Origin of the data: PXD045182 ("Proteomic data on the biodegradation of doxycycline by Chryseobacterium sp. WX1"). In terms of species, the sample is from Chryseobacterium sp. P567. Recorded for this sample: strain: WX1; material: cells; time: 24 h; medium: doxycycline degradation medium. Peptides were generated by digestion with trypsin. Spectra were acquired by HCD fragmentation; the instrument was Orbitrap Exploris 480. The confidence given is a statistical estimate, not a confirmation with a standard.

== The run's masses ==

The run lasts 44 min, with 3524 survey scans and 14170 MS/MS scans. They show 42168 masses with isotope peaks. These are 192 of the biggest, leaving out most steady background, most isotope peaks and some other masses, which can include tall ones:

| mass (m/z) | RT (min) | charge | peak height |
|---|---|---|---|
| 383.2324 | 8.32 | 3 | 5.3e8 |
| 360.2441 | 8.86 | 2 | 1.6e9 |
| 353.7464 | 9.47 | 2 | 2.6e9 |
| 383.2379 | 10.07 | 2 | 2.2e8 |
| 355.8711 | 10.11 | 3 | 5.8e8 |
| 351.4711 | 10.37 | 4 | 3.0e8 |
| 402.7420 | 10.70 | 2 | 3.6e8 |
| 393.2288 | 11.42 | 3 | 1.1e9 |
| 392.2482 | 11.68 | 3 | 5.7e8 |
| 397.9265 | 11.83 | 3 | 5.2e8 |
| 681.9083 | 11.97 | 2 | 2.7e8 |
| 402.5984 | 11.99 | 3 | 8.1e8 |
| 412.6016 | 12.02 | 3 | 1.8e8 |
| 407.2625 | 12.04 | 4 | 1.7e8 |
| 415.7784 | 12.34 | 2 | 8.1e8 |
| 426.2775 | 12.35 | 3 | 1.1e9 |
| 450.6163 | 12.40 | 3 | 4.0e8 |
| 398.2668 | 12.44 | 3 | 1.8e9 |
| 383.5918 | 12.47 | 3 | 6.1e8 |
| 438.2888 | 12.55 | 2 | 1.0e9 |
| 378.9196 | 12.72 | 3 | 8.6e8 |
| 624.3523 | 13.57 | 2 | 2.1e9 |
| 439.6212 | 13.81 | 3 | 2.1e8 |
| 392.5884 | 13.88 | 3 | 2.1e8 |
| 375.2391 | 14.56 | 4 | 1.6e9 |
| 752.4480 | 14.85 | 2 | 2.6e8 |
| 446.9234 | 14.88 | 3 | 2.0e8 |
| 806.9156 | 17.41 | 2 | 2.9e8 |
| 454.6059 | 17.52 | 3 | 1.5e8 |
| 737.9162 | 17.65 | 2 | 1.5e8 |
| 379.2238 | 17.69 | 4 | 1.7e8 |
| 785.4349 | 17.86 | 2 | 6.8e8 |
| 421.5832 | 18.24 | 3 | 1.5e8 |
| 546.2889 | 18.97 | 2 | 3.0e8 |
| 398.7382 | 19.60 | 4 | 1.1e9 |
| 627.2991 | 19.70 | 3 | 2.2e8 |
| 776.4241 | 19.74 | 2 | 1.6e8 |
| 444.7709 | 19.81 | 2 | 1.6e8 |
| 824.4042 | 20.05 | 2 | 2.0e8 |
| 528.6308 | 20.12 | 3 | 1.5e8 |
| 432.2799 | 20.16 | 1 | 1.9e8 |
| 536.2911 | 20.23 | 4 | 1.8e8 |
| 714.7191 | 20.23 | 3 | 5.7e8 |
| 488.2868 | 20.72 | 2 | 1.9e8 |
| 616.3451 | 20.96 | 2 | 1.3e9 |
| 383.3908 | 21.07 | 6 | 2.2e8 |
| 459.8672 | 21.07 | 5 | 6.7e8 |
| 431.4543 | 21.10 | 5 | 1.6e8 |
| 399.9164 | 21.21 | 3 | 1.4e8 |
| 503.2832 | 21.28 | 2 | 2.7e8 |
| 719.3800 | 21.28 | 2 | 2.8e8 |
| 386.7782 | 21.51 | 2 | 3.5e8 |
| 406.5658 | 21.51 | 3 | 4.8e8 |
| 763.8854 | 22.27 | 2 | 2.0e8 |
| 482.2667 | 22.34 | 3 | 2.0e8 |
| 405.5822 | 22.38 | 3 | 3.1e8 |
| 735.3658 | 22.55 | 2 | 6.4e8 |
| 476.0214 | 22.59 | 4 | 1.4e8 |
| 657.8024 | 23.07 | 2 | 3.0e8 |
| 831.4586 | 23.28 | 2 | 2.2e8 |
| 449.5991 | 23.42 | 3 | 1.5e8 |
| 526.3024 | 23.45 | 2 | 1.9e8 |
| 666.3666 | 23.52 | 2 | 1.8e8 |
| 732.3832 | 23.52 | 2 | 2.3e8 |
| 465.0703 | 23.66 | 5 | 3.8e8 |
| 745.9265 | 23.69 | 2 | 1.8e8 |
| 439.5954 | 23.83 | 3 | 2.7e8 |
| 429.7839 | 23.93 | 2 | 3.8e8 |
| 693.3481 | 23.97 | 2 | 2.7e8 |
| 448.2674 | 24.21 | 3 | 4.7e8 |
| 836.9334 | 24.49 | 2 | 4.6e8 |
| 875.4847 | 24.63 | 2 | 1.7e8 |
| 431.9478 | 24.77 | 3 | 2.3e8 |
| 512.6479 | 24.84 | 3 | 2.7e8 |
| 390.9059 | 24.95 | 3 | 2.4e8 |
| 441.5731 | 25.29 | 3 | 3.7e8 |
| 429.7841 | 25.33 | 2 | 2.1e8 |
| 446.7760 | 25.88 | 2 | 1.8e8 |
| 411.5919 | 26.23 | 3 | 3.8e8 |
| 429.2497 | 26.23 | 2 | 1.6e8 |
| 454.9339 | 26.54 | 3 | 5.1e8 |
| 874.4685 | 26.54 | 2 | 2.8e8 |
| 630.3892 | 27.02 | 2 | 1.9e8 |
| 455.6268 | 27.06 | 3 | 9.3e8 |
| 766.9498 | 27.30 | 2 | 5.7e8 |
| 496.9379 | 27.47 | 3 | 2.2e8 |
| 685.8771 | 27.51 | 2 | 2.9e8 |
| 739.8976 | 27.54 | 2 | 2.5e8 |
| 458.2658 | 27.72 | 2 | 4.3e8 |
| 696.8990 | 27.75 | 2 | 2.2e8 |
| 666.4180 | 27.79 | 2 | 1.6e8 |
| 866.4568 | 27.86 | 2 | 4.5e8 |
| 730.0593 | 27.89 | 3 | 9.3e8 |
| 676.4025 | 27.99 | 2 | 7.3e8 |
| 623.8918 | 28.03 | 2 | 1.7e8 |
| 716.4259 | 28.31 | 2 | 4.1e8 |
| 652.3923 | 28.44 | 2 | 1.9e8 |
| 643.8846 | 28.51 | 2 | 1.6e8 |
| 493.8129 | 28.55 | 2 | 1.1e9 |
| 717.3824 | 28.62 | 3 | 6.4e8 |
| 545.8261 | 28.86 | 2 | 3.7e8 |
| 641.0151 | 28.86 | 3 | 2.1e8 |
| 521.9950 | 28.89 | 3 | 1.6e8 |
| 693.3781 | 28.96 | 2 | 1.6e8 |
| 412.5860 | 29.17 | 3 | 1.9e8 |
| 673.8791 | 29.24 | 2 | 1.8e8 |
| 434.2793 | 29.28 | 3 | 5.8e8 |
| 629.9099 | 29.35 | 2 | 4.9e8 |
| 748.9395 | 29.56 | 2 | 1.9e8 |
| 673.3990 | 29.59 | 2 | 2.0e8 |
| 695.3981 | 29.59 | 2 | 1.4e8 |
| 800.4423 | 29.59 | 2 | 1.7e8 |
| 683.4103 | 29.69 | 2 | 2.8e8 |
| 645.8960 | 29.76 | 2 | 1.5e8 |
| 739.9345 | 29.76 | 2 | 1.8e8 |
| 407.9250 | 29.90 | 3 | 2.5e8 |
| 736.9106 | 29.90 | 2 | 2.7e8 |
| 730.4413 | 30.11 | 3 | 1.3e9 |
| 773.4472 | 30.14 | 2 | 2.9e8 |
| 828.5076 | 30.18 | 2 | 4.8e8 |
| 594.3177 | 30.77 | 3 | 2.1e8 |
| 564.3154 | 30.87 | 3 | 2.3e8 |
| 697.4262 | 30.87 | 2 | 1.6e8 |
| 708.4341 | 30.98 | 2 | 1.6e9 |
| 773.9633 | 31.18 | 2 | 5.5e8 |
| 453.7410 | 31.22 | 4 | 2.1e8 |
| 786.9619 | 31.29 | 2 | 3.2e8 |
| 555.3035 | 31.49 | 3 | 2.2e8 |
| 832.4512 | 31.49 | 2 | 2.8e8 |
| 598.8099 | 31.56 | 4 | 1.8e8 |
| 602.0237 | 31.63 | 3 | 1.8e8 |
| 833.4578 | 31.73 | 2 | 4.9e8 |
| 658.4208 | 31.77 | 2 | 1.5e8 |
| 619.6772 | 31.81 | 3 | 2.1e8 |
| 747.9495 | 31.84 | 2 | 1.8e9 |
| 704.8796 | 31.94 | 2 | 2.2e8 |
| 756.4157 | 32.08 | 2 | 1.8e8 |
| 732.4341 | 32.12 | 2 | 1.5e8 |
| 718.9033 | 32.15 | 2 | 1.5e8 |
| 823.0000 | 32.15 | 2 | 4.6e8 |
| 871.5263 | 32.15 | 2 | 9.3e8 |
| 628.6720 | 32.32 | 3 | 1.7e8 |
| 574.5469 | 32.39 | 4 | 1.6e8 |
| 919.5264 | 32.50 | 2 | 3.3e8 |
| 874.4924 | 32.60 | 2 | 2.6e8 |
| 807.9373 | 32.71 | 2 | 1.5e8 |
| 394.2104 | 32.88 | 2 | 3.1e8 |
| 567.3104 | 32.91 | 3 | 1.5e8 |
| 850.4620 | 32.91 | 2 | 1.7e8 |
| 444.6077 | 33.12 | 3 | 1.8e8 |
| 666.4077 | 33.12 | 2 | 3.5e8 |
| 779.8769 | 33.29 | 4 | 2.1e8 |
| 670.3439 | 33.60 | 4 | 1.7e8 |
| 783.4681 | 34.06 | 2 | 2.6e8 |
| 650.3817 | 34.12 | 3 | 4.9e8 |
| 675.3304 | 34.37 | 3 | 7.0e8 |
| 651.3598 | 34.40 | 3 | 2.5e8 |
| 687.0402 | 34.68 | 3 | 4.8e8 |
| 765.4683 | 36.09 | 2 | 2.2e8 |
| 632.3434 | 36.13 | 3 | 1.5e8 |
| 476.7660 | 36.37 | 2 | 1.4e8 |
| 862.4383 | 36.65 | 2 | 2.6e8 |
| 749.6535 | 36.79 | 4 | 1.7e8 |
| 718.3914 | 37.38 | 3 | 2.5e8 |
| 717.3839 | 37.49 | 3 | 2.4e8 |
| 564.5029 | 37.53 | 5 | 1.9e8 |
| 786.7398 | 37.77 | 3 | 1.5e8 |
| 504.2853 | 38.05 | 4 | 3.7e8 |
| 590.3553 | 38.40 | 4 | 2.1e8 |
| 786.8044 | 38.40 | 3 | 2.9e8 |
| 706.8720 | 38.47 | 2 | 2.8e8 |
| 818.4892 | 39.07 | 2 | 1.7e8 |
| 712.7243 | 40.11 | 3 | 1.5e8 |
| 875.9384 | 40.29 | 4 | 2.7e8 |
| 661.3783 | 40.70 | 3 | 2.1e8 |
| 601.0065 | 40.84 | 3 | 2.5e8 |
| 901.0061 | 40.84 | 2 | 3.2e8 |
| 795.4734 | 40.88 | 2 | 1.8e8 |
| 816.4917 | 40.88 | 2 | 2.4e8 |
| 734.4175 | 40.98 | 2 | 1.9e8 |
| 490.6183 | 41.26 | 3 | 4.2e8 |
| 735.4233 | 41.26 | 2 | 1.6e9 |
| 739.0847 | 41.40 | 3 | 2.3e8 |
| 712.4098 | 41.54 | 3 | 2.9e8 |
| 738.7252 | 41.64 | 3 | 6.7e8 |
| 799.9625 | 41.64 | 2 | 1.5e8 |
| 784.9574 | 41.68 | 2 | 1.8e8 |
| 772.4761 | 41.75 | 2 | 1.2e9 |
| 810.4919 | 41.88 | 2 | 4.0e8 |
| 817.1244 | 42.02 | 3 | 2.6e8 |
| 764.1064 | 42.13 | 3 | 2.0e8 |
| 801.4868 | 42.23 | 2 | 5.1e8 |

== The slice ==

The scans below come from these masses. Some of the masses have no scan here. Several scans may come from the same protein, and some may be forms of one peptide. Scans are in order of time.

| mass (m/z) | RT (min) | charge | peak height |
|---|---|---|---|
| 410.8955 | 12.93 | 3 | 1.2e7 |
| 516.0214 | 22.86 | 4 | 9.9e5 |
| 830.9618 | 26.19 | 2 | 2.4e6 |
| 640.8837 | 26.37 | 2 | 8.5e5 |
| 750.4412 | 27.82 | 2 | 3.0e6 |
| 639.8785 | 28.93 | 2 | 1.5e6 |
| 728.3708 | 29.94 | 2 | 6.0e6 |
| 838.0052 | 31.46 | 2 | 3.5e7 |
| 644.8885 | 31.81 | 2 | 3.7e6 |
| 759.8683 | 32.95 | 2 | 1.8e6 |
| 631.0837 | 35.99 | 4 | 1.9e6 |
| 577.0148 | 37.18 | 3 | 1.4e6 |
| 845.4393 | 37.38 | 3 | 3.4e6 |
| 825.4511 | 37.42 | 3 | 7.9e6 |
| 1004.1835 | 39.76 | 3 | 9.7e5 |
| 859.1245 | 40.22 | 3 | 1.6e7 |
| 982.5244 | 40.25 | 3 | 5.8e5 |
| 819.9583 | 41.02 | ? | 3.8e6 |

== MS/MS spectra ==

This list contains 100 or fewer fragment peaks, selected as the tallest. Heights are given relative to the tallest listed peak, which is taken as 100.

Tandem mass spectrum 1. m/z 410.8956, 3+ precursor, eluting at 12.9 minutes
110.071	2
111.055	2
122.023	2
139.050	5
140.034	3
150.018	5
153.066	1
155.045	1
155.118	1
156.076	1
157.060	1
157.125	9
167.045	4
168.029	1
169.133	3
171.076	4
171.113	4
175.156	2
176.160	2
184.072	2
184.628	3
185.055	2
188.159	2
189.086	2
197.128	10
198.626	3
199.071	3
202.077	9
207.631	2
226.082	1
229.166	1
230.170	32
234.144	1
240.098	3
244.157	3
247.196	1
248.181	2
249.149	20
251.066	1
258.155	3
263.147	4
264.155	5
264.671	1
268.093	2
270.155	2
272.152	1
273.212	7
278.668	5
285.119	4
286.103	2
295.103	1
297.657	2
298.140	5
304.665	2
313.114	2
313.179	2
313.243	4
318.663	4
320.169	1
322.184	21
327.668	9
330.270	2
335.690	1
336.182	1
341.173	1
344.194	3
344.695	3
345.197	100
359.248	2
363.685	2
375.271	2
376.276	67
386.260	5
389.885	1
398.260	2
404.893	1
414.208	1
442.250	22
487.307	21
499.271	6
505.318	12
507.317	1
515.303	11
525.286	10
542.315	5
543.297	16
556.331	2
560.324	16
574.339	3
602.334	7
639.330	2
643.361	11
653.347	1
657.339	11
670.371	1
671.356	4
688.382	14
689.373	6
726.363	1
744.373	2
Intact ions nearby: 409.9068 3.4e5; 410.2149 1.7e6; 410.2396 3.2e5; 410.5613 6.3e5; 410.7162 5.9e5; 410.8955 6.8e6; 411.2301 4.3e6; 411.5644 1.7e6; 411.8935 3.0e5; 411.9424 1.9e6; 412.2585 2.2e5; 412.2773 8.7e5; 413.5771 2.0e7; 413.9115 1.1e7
What each peak is:
376.28 y1 +K(tmt)
505.32 y2 +E
574.34 y3 +S(-h2o)
688.38 y4 +N
344.70 y4++
345.20 b1 +(tmt)-D
442.25 b2 +P
543.30 b3 +T
657.34 b4 +N
726.36 b5 +S(-h2o)
359.25 y1-NH3
487.31 y2-H2O
244.16 y2-H2O++
556.33 y3-H2O
278.67 y3-H2O++
670.37 y4-H2O
671.36 y4-NH3
335.69 y4-H2O++
336.18 y4-NH3++
525.29 b3-H2O
639.33 b4-H2O
515.30 a3
404.89 p-H2O+++
156.08 internal NS(-h2o)-CO
171.08 internal S(-h2o)E-CO
184.07 internal NS(-h2o)
199.07 internal S(-h2o)E
285.12 internal TNS(-h2o)
295.10 internal NS(-h2o)E-H2O
313.11 internal NS(-h2o)E
230.17 intact tag
Candidate: (tmt)-DPTNS(-h2o)EK(tmt)
Reliability: 75%
Also possible: (tmt)-DPTNSE(-h2o)K(tmt), 10%
Too few site-determining ions to place the modification firmly.

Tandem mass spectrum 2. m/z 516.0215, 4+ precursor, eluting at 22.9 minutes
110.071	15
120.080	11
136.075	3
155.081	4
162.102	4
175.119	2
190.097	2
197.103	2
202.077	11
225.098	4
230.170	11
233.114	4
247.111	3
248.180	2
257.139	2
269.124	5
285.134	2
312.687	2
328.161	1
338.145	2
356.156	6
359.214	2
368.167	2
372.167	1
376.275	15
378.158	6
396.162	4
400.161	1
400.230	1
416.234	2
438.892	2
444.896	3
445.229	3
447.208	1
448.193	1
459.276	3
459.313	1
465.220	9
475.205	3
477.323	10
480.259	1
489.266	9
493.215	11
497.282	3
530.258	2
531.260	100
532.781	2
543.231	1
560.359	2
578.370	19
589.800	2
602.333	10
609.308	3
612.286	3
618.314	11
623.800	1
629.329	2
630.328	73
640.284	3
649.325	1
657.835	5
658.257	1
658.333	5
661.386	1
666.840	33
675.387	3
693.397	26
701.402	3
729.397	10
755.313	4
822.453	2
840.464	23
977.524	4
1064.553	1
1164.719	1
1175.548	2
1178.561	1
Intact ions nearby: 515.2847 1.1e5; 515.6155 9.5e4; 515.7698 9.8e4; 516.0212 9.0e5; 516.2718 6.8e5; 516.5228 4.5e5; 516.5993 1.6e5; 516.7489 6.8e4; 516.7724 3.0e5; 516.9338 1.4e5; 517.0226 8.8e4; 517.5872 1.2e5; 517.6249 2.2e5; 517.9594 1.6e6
What each peak is:
376.28 y1 +K(tmt)
477.32 y2 +T
578.37 y3 +T
693.40 y4 +D
840.46 y5 +F
977.52 y6 +H
489.27 y6++
1064.55 y7 +S
532.78 y7++
589.80 y8++ +N
618.31 y9++ +G
666.84 y10++ +P
444.90 y10+++
359.21 b1 +(tmt)-E
416.23 b2 +G
531.26 b3 +D
630.33 b4 +V
729.40 b5 +V
459.31 y2-H2O
560.36 y3-H2O
675.39 y4-H2O
822.45 y5-H2O
480.26 y6-H2O++
609.31 y9-H2O++
657.84 y10-H2O++
658.33 y10-NH3++
602.33 a4
701.40 a5
155.08 internal PG
197.10 internal SH-CO
225.10 internal SH
257.14 internal HF-CO
269.12 internal PGN
285.13 internal HF
356.16 internal PGNS
372.17 internal SHF
396.16 internal GNSH
400.16 internal HFD
493.22 internal PGNSH
640.28 internal PGNSHF
110.07 imm H
120.08 imm F
230.17 intact tag
445.23 y10+++ isotope
Candidate: (tmt)-EGDVVPGNSHFDTTK(tmt)
Reliability: 99%

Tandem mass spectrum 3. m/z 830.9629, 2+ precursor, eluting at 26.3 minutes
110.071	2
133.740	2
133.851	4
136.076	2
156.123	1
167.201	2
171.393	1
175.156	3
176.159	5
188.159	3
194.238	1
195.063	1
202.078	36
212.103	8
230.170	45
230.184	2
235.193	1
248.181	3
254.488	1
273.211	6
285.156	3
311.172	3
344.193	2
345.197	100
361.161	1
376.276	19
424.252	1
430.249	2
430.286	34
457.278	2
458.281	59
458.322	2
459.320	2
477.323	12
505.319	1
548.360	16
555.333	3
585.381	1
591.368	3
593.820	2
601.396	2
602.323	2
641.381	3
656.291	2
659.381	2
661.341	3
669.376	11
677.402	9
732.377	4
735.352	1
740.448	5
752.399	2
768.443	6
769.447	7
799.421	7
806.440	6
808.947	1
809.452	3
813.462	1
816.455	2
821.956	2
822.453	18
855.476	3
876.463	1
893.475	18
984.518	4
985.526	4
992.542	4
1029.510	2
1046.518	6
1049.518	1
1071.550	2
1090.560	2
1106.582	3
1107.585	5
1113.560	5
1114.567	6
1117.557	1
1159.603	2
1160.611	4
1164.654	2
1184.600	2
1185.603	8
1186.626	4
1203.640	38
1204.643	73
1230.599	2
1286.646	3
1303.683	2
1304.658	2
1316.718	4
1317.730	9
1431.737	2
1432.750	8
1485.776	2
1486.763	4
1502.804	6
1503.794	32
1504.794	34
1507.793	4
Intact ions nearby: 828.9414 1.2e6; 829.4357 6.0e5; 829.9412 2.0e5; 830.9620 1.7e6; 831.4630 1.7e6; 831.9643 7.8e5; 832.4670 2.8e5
What each peak is:
376.28 y1 +K(tmt)
477.32 y2 +T
548.36 y3 +A
677.40 y4 +E
806.44 y5 +E
893.48 y6 +S
992.54 y7 +V
1106.58 y8 +N
1203.64 y9 +P
602.32 y9++
1316.72 y10 +I
345.20 b1 +(tmt)-D
458.28 b2 +I
555.33 b3 +P
669.38 b4 +N
768.44 b5 +V
855.48 b6 +S
984.52 b7 +E
1113.56 b8 +E
1184.60 b9 +A
430.29 a2
641.38 a4
740.45 a5
821.96 p-H2O++
822.45 p-NH3++
212.10 internal PN
311.17 internal PNV
424.25 internal IPNV
656.29 internal PNVSEE
230.17 intact tag
985.53 b7 isotope
1114.57 b8 isotope
Candidate: (tmt)-DIPNVSEEATK(tmt)
Reliability: 99%

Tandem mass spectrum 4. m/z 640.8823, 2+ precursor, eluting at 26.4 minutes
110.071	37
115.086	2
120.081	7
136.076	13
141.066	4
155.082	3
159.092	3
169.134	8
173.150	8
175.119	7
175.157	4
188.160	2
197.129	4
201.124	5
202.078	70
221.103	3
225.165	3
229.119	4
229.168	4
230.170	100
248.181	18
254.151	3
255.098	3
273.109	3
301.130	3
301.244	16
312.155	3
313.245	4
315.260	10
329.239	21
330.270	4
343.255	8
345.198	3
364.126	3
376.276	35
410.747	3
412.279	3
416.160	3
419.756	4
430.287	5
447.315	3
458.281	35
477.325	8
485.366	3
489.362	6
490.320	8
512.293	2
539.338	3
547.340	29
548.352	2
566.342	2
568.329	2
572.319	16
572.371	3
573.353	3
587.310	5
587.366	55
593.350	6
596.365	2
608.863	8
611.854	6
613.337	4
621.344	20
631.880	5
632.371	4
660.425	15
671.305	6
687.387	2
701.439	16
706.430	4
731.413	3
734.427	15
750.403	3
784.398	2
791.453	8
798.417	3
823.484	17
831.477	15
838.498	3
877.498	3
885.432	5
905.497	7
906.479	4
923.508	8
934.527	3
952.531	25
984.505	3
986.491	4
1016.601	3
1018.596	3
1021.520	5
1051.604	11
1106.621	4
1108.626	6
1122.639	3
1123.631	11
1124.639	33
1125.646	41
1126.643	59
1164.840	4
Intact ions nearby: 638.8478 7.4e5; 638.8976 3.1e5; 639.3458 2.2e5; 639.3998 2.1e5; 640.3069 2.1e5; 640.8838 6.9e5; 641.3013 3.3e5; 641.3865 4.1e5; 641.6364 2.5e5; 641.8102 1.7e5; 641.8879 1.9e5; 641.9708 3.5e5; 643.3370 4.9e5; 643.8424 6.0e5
What each peak is:
376.28 y1 +K(tmt)
490.32 y2 +N
547.34 y3 +G
660.43 y4 +L
823.48 y5 +Y
952.53 y6 +E
329.24 b1 +(tmt)-V
458.28 b2 +E
621.34 b3 +Y
734.43 b4 +L
791.45 b5 +G
905.50 b6 +N
934.53 y6-H2O
301.24 a1
430.29 a2
593.35 a3
706.43 a4
877.50 a6
631.88 p-H2O++
632.37 p-NH3++
136.08 imm Y
230.17 intact tag
Candidate: (tmt)-VEYLGNK(tmt)
Reliability: 99%

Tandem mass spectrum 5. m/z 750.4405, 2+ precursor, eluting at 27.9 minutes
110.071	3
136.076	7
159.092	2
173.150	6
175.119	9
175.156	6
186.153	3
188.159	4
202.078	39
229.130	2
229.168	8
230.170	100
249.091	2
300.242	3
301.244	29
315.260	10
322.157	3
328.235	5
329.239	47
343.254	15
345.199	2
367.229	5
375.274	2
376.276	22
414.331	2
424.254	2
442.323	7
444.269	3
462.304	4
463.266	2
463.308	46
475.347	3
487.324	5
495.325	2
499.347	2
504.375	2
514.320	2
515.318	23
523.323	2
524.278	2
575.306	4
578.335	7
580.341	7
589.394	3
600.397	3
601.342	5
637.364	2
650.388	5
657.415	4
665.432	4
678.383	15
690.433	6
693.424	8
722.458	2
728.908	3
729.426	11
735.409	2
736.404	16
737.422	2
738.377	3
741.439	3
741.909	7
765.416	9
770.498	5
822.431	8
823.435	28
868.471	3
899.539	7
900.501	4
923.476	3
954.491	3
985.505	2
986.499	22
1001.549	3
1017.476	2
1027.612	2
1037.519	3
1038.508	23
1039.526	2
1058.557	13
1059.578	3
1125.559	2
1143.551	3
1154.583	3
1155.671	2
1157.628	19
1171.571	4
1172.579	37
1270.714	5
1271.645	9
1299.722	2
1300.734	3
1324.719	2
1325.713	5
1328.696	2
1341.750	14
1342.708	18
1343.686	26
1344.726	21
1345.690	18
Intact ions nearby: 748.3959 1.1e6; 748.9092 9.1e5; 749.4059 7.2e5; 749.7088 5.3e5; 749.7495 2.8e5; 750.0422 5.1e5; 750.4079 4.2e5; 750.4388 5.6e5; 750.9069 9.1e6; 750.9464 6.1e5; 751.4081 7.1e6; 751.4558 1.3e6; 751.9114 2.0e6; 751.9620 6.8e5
What each peak is:
175.12 y1 +R
601.34 y5
900.50 y8 +GLE
1001.55 y9 +T
1058.56 y10 +G
1157.63 y11 +V
343.25 b1 +(tmt)-I
442.32 b2 +V
499.35 b3 +G
600.40 b4 +T
657.42 b5 +G
770.50 b6 +L
899.54 b7 +E
1027.61 b8 +Q
1155.67 b9 +Q
229.13 y2-NH3
315.26 a1
414.33 a2
741.44 p-H2O++
230.17 intact tag
Candidate: (tmt)-IVGTGLEQQVAR
Reliability: 90%

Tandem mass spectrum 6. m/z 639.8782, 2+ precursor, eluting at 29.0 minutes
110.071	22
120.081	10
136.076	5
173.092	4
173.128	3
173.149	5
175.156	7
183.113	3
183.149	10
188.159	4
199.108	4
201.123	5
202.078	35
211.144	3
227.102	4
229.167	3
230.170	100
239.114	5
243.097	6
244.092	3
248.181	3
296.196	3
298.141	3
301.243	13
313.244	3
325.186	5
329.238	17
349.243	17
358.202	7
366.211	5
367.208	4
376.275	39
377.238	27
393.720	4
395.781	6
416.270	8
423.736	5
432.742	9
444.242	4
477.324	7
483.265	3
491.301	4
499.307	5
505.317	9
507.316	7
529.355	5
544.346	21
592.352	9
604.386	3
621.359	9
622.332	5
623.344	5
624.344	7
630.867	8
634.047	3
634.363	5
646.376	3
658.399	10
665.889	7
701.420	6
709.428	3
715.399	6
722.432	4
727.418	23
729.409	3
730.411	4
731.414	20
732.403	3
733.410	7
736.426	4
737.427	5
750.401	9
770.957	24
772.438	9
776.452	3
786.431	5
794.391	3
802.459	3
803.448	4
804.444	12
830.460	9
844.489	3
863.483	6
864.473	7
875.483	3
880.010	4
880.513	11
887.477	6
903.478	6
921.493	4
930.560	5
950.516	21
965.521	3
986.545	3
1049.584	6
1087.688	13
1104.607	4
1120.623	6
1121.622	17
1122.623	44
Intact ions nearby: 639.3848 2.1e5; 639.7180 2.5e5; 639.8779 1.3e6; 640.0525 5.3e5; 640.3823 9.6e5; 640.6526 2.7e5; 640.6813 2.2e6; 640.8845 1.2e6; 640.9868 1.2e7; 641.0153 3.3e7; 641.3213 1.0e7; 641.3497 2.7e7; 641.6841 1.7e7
What each peak is:
376.28 y1 +K(tmt)
507.32 y2 +M
621.36 y3 +N
750.40 y4 +E
863.48 y5 +L
950.52 y6 +S
329.24 b1 +(tmt)-V
416.27 b2 +S
529.36 b3 +L
658.40 b4 +E
772.44 b5 +N
903.48 b6 +M
423.74 y5-NH3++
301.24 a1
875.48 a6
630.87 p-H2O++
230.17 intact tag
Candidate: (tmt)-VSLENMK(tmt)
Reliability: 99%

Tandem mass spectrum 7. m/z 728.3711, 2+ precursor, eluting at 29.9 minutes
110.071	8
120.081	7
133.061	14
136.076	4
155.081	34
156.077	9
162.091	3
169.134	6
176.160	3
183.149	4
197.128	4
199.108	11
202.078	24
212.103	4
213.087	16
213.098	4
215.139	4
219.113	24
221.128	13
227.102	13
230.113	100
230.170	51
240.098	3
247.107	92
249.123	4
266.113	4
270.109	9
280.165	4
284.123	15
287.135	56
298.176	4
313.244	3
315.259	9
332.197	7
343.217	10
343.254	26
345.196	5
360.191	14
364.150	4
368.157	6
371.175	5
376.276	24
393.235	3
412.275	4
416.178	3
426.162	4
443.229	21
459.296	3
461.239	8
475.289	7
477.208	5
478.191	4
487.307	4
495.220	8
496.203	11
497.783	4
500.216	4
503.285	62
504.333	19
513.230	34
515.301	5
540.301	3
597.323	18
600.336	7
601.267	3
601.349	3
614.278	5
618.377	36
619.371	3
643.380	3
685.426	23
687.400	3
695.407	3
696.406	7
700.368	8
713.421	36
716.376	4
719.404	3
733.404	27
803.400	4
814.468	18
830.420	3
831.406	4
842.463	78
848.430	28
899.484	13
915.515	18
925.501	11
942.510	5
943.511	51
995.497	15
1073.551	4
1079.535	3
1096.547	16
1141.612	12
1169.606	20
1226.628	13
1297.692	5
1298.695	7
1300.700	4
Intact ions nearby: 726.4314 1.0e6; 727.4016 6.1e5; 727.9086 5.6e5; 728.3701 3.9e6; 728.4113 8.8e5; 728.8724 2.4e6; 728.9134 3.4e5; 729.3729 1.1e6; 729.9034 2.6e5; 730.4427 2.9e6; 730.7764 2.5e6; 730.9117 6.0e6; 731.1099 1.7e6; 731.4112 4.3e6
What each peak is:
133.06 y1 +N
230.11 y2 +P
287.14 y3 +G
416.18 y4 +E
513.23 y5 +P
614.28 y6 +T
343.25 b1 +(tmt)-I
503.29 b2 +C(cam)
600.34 b3 +P
713.42 b4 +I
842.46 b5 +E
943.51 b6 +T
1169.61 b8 +PE
1226.63 b9 +G
212.10 y2-H2O
213.09 y2-NH3
270.11 y3-NH3
495.22 y5-H2O
496.20 y5-NH3
695.41 b4-H2O
925.50 b6-H2O
315.26 a1
475.29 a2
685.43 a4
814.47 a5
915.52 a6
1141.61 a8
155.08 internal GP
199.11 internal TP
227.10 internal PE
266.11 internal PEG-H2O
284.12 internal PEG
371.18 internal C(cam)PI
500.22 internal C(cam)PIE
230.17 intact tag
Candidate: (tmt)-IC(cam)PIETPEGPN
Reliability: 99%

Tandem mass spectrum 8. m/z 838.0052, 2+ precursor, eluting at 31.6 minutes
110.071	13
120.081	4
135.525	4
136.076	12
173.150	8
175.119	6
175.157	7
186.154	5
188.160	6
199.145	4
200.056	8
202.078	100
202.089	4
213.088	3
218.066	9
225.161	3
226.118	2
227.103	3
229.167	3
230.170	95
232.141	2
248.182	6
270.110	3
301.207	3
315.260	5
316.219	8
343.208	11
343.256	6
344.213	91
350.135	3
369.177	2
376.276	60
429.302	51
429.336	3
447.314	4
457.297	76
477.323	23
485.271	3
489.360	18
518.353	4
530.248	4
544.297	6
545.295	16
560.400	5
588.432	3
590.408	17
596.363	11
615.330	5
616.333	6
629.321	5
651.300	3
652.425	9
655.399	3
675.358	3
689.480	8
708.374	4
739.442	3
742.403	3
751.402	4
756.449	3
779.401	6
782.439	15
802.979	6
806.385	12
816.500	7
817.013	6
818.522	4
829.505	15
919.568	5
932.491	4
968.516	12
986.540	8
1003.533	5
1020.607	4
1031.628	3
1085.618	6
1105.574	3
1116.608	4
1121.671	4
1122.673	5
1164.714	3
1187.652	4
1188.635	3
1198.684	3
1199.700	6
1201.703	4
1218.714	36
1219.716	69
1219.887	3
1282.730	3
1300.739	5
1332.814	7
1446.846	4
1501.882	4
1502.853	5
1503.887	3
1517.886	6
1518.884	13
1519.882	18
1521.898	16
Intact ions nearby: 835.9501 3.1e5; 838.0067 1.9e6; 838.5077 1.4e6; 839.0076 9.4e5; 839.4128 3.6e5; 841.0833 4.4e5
What each peak is:
376.28 y1 +K(tmt)
477.32 y2 +T
590.41 y3 +L
689.48 y4 +V
818.52 y5 +E
919.57 y6 +T
1020.61 y7 +T
1121.67 y8 +T
1218.71 y9 +P
344.21 b1 +(tmt)-N
457.30 b2 +I
655.40 b4 +PT
756.45 b5 +T
986.54 b7 +TE
1085.62 b8 +V
1198.68 b9 +L
1201.70 y9-NH3
968.52 b7-H2O
1282.73 b10-NH3
316.22 a1
429.30 a2
829.51 p-NH3++
530.25 internal PTTTE
230.17 intact tag
1122.67 y8 isotope
Candidate: (tmt)-NIPTTTEVLTK(tmt)
Reliability: 99%

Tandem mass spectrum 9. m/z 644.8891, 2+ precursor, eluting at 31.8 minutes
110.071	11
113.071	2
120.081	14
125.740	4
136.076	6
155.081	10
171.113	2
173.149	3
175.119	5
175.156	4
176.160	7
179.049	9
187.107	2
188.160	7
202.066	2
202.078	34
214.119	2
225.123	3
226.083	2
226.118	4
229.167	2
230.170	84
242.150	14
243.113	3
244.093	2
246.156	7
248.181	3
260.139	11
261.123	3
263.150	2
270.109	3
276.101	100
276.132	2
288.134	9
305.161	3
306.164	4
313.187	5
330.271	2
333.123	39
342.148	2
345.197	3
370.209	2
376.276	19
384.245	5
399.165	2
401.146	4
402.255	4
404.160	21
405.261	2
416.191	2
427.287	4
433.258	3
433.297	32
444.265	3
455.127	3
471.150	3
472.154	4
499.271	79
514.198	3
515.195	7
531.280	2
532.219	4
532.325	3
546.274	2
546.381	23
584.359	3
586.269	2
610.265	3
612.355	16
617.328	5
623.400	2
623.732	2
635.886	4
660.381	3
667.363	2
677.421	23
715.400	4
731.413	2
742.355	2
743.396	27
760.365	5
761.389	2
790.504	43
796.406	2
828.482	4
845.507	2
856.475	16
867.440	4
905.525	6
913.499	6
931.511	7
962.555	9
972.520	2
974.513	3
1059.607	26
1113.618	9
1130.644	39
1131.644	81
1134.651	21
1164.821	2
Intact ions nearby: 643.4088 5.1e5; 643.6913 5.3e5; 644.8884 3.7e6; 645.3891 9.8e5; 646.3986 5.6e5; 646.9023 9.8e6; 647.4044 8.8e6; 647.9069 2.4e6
What each peak is:
376.28 y1 +K(tmt)
433.30 y2 +G
546.38 y3 +I
677.42 y4 +M
790.50 y5 +I
905.53 y6 +D
962.56 y7 +G
384.25 b2 +(tmt)-PG
499.27 b3 +D
612.36 b4 +I
743.40 b5 +M
856.48 b6 +I
913.50 b7 +G
444.27 y6-H2O++
584.36 a4
715.40 a5
828.48 a6
635.89 p-H2O++
230.17 intact tag
Candidate: (tmt)-PGDIMIGK(tmt)
Reliability: 99%

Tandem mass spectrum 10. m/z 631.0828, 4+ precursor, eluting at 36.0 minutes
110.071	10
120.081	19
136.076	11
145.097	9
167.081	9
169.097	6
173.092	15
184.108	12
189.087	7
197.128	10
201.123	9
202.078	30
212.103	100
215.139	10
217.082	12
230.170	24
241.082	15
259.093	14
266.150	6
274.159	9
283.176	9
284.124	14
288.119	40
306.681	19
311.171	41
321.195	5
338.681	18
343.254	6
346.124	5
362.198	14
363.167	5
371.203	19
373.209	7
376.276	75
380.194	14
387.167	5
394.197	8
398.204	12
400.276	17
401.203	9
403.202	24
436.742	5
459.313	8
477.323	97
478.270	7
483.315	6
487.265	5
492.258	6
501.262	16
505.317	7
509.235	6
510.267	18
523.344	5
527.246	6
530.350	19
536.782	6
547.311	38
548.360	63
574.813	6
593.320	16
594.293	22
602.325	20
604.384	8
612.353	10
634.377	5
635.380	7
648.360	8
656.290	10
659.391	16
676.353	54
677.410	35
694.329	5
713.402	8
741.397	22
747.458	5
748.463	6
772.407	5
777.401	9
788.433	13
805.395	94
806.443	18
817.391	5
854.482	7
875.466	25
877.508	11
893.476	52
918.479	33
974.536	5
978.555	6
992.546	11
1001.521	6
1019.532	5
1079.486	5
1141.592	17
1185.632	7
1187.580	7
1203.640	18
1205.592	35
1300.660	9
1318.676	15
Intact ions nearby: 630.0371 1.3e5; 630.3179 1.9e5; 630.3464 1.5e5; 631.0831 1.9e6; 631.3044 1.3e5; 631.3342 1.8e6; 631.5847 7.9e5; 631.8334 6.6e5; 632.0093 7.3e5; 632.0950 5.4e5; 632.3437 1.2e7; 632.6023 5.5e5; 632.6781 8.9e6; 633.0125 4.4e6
Against scan 3, the neutral mass is about 860.39 Da heavier. The peaks in common include scan 3's y1, y2, y3, y5, y6, y7, y9 and y9++. Shifted by that mass: scan 3's b1 to 1205.59 (b9 here), b2 to 1318.68 (b10 here).
What each peak is:
376.28 y1 +K(tmt)
477.32 y2 +T
548.36 y3 +A
806.44 y5 +EE
893.48 y6 +S
992.55 y7 +V
1203.64 y9 +PN
602.33 y9++
343.25 b1 +(tmt)-L
400.28 b2 +G
547.31 b3 +M(ox)
676.35 b4 +E
805.40 b5 +E
918.48 b6 +L
1019.53 b7 +T
1205.59 b9 +AD
1318.68 b10 +I
459.31 y2-H2O
530.35 y3-H2O
659.39 y4-H2O
788.43 y5-H2O
875.47 y6-H2O
974.54 y7-H2O
1185.63 y9-H2O
593.32 y9-H2O++
483.32 b3-CH4SO
612.35 b4-CH4SO
741.40 b5-CH4SO
854.48 b6-CH4SO
1001.52 b7-H2O
1141.59 b9-CH4SO
1187.58 b9-H2O
1300.66 b10-H2O
648.36 a4
777.40 a5
145.10 internal TA-CO
173.09 internal TA
184.11 internal PN-CO
189.09 internal SE-CO
197.13 internal LT-H2O
212.10 internal PN
215.14 internal LT
217.08 internal SE
241.08 internal EE-H2O
259.09 internal EE
288.12 internal TAD
311.17 internal PNV
346.12 internal SEE
398.20 internal PNVS
401.20 internal LTAD
527.25 internal PNVSE
656.29 internal PNVSEE
230.17 intact tag
Candidate: (tmt)-LGM(ox)EELTADIPNVSEEATK(tmt)
Reliability: 99%

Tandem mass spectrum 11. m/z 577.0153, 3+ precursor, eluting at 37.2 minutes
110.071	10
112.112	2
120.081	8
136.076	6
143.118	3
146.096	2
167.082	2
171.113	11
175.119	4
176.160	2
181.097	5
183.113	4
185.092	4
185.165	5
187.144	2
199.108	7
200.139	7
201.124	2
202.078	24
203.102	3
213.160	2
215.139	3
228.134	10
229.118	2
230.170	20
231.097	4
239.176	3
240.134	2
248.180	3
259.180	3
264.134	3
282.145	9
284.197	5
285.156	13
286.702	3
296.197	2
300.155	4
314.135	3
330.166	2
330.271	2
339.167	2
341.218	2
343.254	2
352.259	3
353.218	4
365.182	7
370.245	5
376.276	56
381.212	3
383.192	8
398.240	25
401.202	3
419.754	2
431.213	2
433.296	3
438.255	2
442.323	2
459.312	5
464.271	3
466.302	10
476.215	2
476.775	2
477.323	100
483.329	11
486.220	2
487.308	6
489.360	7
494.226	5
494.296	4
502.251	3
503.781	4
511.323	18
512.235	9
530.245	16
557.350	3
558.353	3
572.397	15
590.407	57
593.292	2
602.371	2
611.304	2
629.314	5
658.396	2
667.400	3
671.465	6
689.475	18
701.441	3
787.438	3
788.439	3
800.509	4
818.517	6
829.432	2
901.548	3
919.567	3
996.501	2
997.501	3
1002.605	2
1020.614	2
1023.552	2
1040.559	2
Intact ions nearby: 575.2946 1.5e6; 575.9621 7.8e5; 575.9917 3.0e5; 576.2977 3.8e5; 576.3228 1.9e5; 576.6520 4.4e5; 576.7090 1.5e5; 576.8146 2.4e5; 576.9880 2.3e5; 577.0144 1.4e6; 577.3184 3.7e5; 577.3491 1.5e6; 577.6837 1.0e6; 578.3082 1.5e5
Compared with scan 8, this peptide measures about 54.03 Da heavier. The peaks in common include scan 8's y1, y2, y3, y4, y5, y6 and y7. Shifted by that mass: scan 8's b1 to 398.24 (b4 here), b2 to 511.32 (b5 here), b7 to 1040.56 (b10 here).
What each peak is:
376.28 y1 +K(tmt)
477.32 y2 +T
590.41 y3 +L
689.48 y4 +V
818.52 y5 +E
919.57 y6 +T
1020.61 y7 +T
171.11 b2 +LG
284.20 b3 +L
398.24 b4 +N
511.32 b5 +I
1040.56 b10
459.31 y2-H2O
572.40 y3-H2O
286.70 y3-H2O++
671.47 y4-H2O
800.51 y5-H2O
901.55 y6-H2O
1002.61 y7-H2O
381.21 b4-NH3
494.30 b5-NH3
143.12 a2
370.25 a4
483.33 a5
181.10 internal PT-H2O
185.09 internal TT-H2O
185.17 internal VL-CO
187.14 internal LT-CO
199.11 internal PT
200.14 internal LN-CO
201.12 internal EV-CO
203.10 internal TT
213.16 internal VL
215.14 internal LT
228.13 internal LN
229.12 internal EV
231.10 internal TE
282.15 internal PTT-H2O
285.16 internal GLN
300.16 internal PTT
330.17 internal TEV
341.22 internal LNI
401.20 internal PTTT
431.21 internal TTEV
530.25 internal PTTTE
629.31 internal PTTTEV
230.17 intact tag
Candidate: LGLNIPTTTEVLTK(tmt)
Reliability: 99%

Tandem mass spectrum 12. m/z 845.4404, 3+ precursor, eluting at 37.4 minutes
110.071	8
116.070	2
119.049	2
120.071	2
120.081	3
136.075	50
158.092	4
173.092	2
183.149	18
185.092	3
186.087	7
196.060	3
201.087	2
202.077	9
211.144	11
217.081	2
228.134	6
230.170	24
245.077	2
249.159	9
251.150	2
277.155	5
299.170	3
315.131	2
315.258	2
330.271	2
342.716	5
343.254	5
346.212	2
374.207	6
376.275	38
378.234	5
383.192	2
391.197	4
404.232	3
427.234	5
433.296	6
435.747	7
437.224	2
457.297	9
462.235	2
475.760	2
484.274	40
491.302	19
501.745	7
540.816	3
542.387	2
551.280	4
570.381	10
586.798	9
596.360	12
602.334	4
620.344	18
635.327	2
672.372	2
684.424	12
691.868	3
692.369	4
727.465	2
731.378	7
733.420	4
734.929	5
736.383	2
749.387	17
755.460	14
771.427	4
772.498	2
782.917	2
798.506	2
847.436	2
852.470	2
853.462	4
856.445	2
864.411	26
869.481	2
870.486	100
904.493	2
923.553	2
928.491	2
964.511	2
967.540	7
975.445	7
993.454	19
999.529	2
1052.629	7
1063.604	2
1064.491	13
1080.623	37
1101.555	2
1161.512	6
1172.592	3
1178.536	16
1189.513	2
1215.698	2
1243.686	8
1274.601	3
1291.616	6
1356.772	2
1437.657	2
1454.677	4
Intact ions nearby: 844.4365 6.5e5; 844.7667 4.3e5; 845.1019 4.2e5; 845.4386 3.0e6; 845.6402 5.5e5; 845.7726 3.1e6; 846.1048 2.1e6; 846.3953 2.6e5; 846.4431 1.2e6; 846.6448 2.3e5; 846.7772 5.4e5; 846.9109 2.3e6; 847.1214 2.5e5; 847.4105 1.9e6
What each peak is:
376.28 y1 +K(tmt)
491.30 y2 +D
620.34 y3 +E
749.39 y4 +E
864.41 y5 +D
993.45 y6 +E
1064.49 y7 +A
1178.54 y8 +N
1291.62 y9 +L
1454.68 y10 +Y
343.25 b1 +(tmt)-I
457.30 b2 +N
570.38 b3 +L
684.42 b4 +N
755.46 b5 +A
870.49 b6 +D
967.54 b7 +P
1080.62 b8 +I
1243.69 b9 +Y
1356.77 b10 +L
602.33 y3-H2O
731.38 y4-H2O
975.45 y6-H2O
1161.51 y8-NH3
1274.60 y9-NH3
1437.66 y10-NH3
852.47 b6-H2O
853.46 b6-NH3
1063.60 b8-NH3
315.26 a1
542.39 a3
727.47 a5
1052.63 a8
1215.70 a9
158.09 internal NA-CO
173.09 internal AE-CO
183.15 internal PI-CO
186.09 internal NA
201.09 internal AE
211.14 internal PI
217.08 internal ED-CO
228.13 internal NL
245.08 internal ED
249.16 internal IY-CO
277.16 internal IY
299.17 internal LNA
315.13 internal NAE
374.21 internal PIY
391.20 internal YLN
462.24 internal YLNA
672.37 internal PIYLNA
136.08 imm Y
230.17 intact tag
Candidate: (tmt)-INLNADPIYLNAEDEEDK(tmt)
Reliability: 99%

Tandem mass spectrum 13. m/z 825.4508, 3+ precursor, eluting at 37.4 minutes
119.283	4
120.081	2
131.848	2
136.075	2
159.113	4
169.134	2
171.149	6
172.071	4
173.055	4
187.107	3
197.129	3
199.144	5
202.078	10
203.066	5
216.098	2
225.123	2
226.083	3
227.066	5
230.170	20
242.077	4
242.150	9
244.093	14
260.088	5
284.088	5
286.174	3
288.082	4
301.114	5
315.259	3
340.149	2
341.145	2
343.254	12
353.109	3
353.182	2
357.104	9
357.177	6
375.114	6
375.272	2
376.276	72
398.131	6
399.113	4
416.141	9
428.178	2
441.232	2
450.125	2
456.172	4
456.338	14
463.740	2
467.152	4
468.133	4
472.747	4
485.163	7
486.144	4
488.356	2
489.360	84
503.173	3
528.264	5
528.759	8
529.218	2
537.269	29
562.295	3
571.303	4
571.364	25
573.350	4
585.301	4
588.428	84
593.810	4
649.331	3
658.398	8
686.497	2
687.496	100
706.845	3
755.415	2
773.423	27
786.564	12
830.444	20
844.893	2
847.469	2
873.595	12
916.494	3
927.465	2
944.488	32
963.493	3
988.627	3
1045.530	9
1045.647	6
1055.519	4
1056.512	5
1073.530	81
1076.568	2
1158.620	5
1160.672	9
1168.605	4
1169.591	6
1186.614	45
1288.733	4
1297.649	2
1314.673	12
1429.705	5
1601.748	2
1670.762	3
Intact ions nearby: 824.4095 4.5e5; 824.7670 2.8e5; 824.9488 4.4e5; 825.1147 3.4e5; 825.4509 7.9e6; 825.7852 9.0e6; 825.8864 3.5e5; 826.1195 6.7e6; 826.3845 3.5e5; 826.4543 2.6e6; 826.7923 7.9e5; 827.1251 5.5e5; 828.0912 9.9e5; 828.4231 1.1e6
What each peak is:
376.28 y1 +K(tmt)
489.36 y2 +I
588.43 y3 +V
687.50 y4 +V
786.56 y5 +V
873.60 y6 +S
988.63 y7 +D
1045.65 y8 +G
1160.67 y9 +D
1288.73 y10 +Q
343.25 b1 +(tmt)-I
456.34 b2 +L
571.36 b3 +D
658.40 b4 +S
773.42 b5 +N(deam)
830.44 b6 +G
944.49 b7 +N
1073.53 b8 +E
1186.61 b9 +L
1314.67 b10 +Q
1429.71 b11 +D
1601.75 b13 +GD
755.42 b5-H2O
927.47 b7-NH3
1055.52 b8-H2O
1056.51 b8-NH3
1168.61 b9-H2O
1169.59 b9-NH3
1297.65 b10-NH3
1670.76 b14-H2O
315.26 a1
916.49 a7
1045.53 a8
1158.62 a9
159.11 internal SV-CO
171.15 internal VV-CO
172.07 internal GN
173.06 internal N(deam)G
187.11 internal SV
199.14 internal VV
203.07 internal DS
216.10 internal NE-CO
226.08 internal NE-H2O
242.08 internal SN(deam)G-H2O
242.15 internal LQ
244.09 internal NE
260.09 internal SN(deam)G
286.17 internal SVV
288.08 internal DGD
301.11 internal GNE
357.18 internal NEL
375.11 internal DSN(deam)G
416.14 internal N(deam)GNE
230.17 intact tag
Candidate: (tmt)-ILDSN(deam)GNELQDGDSVVVIK(tmt)
Reliability: 99%

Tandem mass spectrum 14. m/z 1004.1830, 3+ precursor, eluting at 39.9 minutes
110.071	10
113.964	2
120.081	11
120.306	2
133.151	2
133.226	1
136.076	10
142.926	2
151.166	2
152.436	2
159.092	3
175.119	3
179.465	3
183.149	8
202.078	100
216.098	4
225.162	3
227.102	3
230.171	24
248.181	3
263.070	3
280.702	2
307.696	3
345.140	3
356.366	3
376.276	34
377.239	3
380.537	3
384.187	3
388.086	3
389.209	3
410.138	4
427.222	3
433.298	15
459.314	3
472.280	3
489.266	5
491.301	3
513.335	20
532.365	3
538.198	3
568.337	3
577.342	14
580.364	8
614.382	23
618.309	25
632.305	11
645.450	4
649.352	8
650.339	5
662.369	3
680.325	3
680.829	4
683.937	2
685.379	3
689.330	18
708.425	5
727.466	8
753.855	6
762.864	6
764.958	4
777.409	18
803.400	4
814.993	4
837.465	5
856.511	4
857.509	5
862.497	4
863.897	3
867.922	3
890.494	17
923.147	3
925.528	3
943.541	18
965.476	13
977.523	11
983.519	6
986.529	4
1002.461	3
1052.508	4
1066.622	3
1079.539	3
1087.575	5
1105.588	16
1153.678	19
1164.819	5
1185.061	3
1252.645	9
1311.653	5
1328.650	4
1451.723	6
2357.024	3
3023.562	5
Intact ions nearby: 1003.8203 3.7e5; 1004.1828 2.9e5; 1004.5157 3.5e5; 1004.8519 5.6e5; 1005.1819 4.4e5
What each peak is:
376.28 y1 +K(tmt)
513.34 y2 +H
614.38 y3 +T
307.70 y3++
727.47 y4 +I
856.51 y5 +E
943.54 y6 +S
1153.68 y8 +PL
577.34 y8++
377.24 b1 +(tmt)-F
649.35 b4 +GTN
777.41 b5 +Q
890.49 b6 +L
977.52 b7 +S
1105.59 b8 +Q
1252.65 b9 +F
925.53 y6-H2O
568.34 y8-H2O++
1052.51 y16-NH3++
1087.58 b8-H2O
862.50 a6
345.14 internal DQT
410.14 internal FM(ox)D
538.20 internal QFM(ox)D
110.07 imm H
120.08 imm F
230.17 intact tag
Candidate: (tmt)-FGTNQLSQFM(ox)DQTNPLSEITHK(tmt)
Reliability: 99%

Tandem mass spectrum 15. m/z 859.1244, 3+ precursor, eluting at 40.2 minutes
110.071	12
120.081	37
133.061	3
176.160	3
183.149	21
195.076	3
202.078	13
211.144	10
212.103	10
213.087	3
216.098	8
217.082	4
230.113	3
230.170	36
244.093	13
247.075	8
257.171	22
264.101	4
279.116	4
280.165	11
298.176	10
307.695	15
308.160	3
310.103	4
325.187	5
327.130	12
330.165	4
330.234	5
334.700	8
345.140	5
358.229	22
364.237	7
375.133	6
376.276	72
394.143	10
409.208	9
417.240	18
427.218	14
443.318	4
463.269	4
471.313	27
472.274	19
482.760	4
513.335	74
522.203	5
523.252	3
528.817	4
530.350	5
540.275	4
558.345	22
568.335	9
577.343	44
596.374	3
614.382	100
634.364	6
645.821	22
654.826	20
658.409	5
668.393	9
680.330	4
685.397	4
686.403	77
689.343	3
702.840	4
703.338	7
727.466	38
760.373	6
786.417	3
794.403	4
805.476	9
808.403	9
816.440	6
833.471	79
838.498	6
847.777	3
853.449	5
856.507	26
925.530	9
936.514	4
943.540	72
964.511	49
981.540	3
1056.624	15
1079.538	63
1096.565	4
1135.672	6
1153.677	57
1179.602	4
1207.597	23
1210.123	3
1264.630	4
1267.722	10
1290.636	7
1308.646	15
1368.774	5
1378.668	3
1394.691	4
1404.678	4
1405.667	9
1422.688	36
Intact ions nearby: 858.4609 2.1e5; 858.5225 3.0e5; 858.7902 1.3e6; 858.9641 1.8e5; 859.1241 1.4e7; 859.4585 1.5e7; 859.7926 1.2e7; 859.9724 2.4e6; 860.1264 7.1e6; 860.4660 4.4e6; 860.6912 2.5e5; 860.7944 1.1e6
Against scan 14, the neutral mass is about 435.18 Da lighter. Recurring here: that scan's y2, y3, y3++, y4, y5, y6, y8 and y8++.
What each peak is:
376.28 y1 +K(tmt)
513.34 y2 +H
257.17 y2++
614.38 y3 +T
307.70 y3++
727.47 y4 +I
364.24 y4++
856.51 y5 +E
943.54 y6 +S
472.27 y6++
1056.62 y7 +L
528.82 y7++
1153.68 y8 +P
577.34 y8++
1267.72 y9 +N
634.36 y9++
1368.77 y10 +T
358.23 b1 +(tmt)-Q
471.31 b2 +L
558.35 b3 +S
686.40 b4 +Q
833.47 b5 +F
964.51 b6 +M
1079.54 b7 +D
1207.60 b8 +Q
1308.65 b9 +T
1422.69 b10 +N
596.37 y3-H2O
838.50 y5-H2O
925.53 y6-H2O
463.27 y6-H2O++
1135.67 y8-H2O
568.34 y8-H2O++
668.39 b4-H2O
816.44 b5-NH3
1290.64 b9-H2O
1404.68 b10-H2O
1405.67 b10-NH3
330.23 a1
443.32 a2
530.35 a3
658.41 a4
805.48 a5
936.51 a6
1179.60 a8
1394.69 a10
853.45 p-NH3+++
183.15 internal PL-CO
211.14 internal PL
212.10 internal NP
216.10 internal SQ
217.08 internal SE
230.11 internal QT
244.09 internal DQ
247.08 internal MD
279.12 internal FM
280.17 internal PLS-H2O
298.18 internal PLS
325.19 internal NPL
327.13 internal DQT-H2O
330.17 internal LSE
345.14 internal DQT
375.13 internal MDQ
394.14 internal FMD
427.22 internal PLSE
522.20 internal QFMD
110.07 imm H
120.08 imm F
230.17 intact tag
Candidate: (tmt)-QLSQFMDQTNPLSEITHK(tmt)
Reliability: 99%

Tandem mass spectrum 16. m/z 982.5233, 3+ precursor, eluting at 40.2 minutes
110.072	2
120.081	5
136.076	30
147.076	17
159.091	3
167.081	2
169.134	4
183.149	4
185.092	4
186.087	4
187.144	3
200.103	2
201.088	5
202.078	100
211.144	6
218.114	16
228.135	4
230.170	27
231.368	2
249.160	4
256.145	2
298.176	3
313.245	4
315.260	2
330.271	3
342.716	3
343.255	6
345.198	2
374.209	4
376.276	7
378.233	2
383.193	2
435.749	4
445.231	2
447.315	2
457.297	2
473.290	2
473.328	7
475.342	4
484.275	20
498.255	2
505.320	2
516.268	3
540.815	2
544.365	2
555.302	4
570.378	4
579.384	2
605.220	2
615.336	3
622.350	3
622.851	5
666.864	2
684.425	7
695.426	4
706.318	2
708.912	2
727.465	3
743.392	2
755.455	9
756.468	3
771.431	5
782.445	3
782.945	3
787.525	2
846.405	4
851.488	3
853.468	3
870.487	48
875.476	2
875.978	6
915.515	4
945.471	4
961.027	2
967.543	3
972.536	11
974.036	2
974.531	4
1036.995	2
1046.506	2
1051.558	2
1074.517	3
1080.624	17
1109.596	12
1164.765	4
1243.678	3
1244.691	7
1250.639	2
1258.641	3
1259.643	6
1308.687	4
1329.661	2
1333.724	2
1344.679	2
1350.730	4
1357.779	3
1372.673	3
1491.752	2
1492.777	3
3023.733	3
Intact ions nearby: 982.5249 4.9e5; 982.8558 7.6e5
Relative to scan 12, this peptide measures about 411.25 Da heavier. Shared peaks include scan 12's b2, b3, b4, b5, b6, b7, b8 and b9. Shifted by that mass: that scan's y1 to 787.53 (y5 here).
What each peak is:
147.08 y1 +Q
218.11 y2 +A
787.53 y5 +K(tmt)VI
343.26 b1 +(tmt)-I
457.30 b2 +N
570.38 b3 +L
684.43 b4 +N
755.46 b5 +A
870.49 b6 +D
967.54 b7 +P
1080.62 b8 +I
1243.68 b9 +Y
1258.64 b18++
200.10 y2-H2O
201.09 y2-NH3
853.47 b6-NH3
315.26 a1
727.47 a5
374.21 internal PIY
136.08 imm Y
230.17 intact tag
Candidate: (tmt)-INLNADPIYLNAEDEEDK(tmt)VIAQ
Reliability: 99%

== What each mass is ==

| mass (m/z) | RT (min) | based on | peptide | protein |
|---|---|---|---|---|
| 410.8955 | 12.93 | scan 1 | (tmt)-DPTNS(-h2o)EK(tmt) (site uncertain) | rpoB |
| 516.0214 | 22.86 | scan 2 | (tmt)-EGDVVPGNSHFDTTK(tmt) | Tryptophanase (A0A411DPA8) |
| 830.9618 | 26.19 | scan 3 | (tmt)-DIPNVSEEATK(tmt) | rpoB |
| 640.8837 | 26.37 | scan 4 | (tmt)-VEYLGNK(tmt) | Tryptophanase (A0A411DPA8) |
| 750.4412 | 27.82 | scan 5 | (tmt)-IVGTGLEQQVAR | rpoB |
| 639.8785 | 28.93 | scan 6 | (tmt)-VSLENMK(tmt) | Tryptophanase (A0A411DPA8) |
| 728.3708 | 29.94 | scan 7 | (tmt)-IC(cam)PIETPEGPN | rpoB |
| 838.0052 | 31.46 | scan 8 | (tmt)-NIPTTTEVLTK(tmt) | rpoB |
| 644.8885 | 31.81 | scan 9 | (tmt)-PGDIMIGK(tmt) | rpoB |
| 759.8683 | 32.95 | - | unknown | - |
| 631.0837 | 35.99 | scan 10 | (tmt)-LGM(ox)EELTADIPNVSEEATK(tmt) | rpoB |
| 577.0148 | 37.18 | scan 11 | LGLNIPTTTEVLTK(tmt) | rpoB |
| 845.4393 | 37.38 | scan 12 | (tmt)-INLNADPIYLNAEDEEDK(tmt) | rpoB |
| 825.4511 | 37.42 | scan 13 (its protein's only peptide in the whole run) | (tmt)-ILDSN(deam)GNELQDGDSVVVIK(tmt) | Phosphonoacetate hydrolase (A0A1N7QPE7) (rests on one peptide) |
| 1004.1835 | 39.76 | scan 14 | (tmt)-FGTNQLSQFM(ox)DQTNPLSEITHK(tmt) | rpoB |
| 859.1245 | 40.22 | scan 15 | (tmt)-QLSQFMDQTNPLSEITHK(tmt) | rpoB |
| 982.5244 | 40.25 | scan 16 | (tmt)-INLNADPIYLNAEDEEDK(tmt)VIAQ | rpoB |
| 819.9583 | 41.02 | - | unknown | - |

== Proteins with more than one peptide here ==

- Scans 1, 3, 5, 7, 8, 9, 10, 11, 12, 14, 15 and 16: 12 peptides of DNA-directed RNA polymerase subunit beta (rpoB, A0A1Z3W4T4, Chryseobacterium indologenes). These scans cover residues 317-323, 372-385, 469-490, 521-531, 562-583, 664-675, 813-831 and 847-854 of its 1273 residues.
- Scans 2, 4 and 6: 3 peptides of Tryptophanase (EU348_13760, A0A411DPA8, Chryseobacterium indologenes). These scans cover residues 114-128, 193-199 and 323-329 of its 458 residues.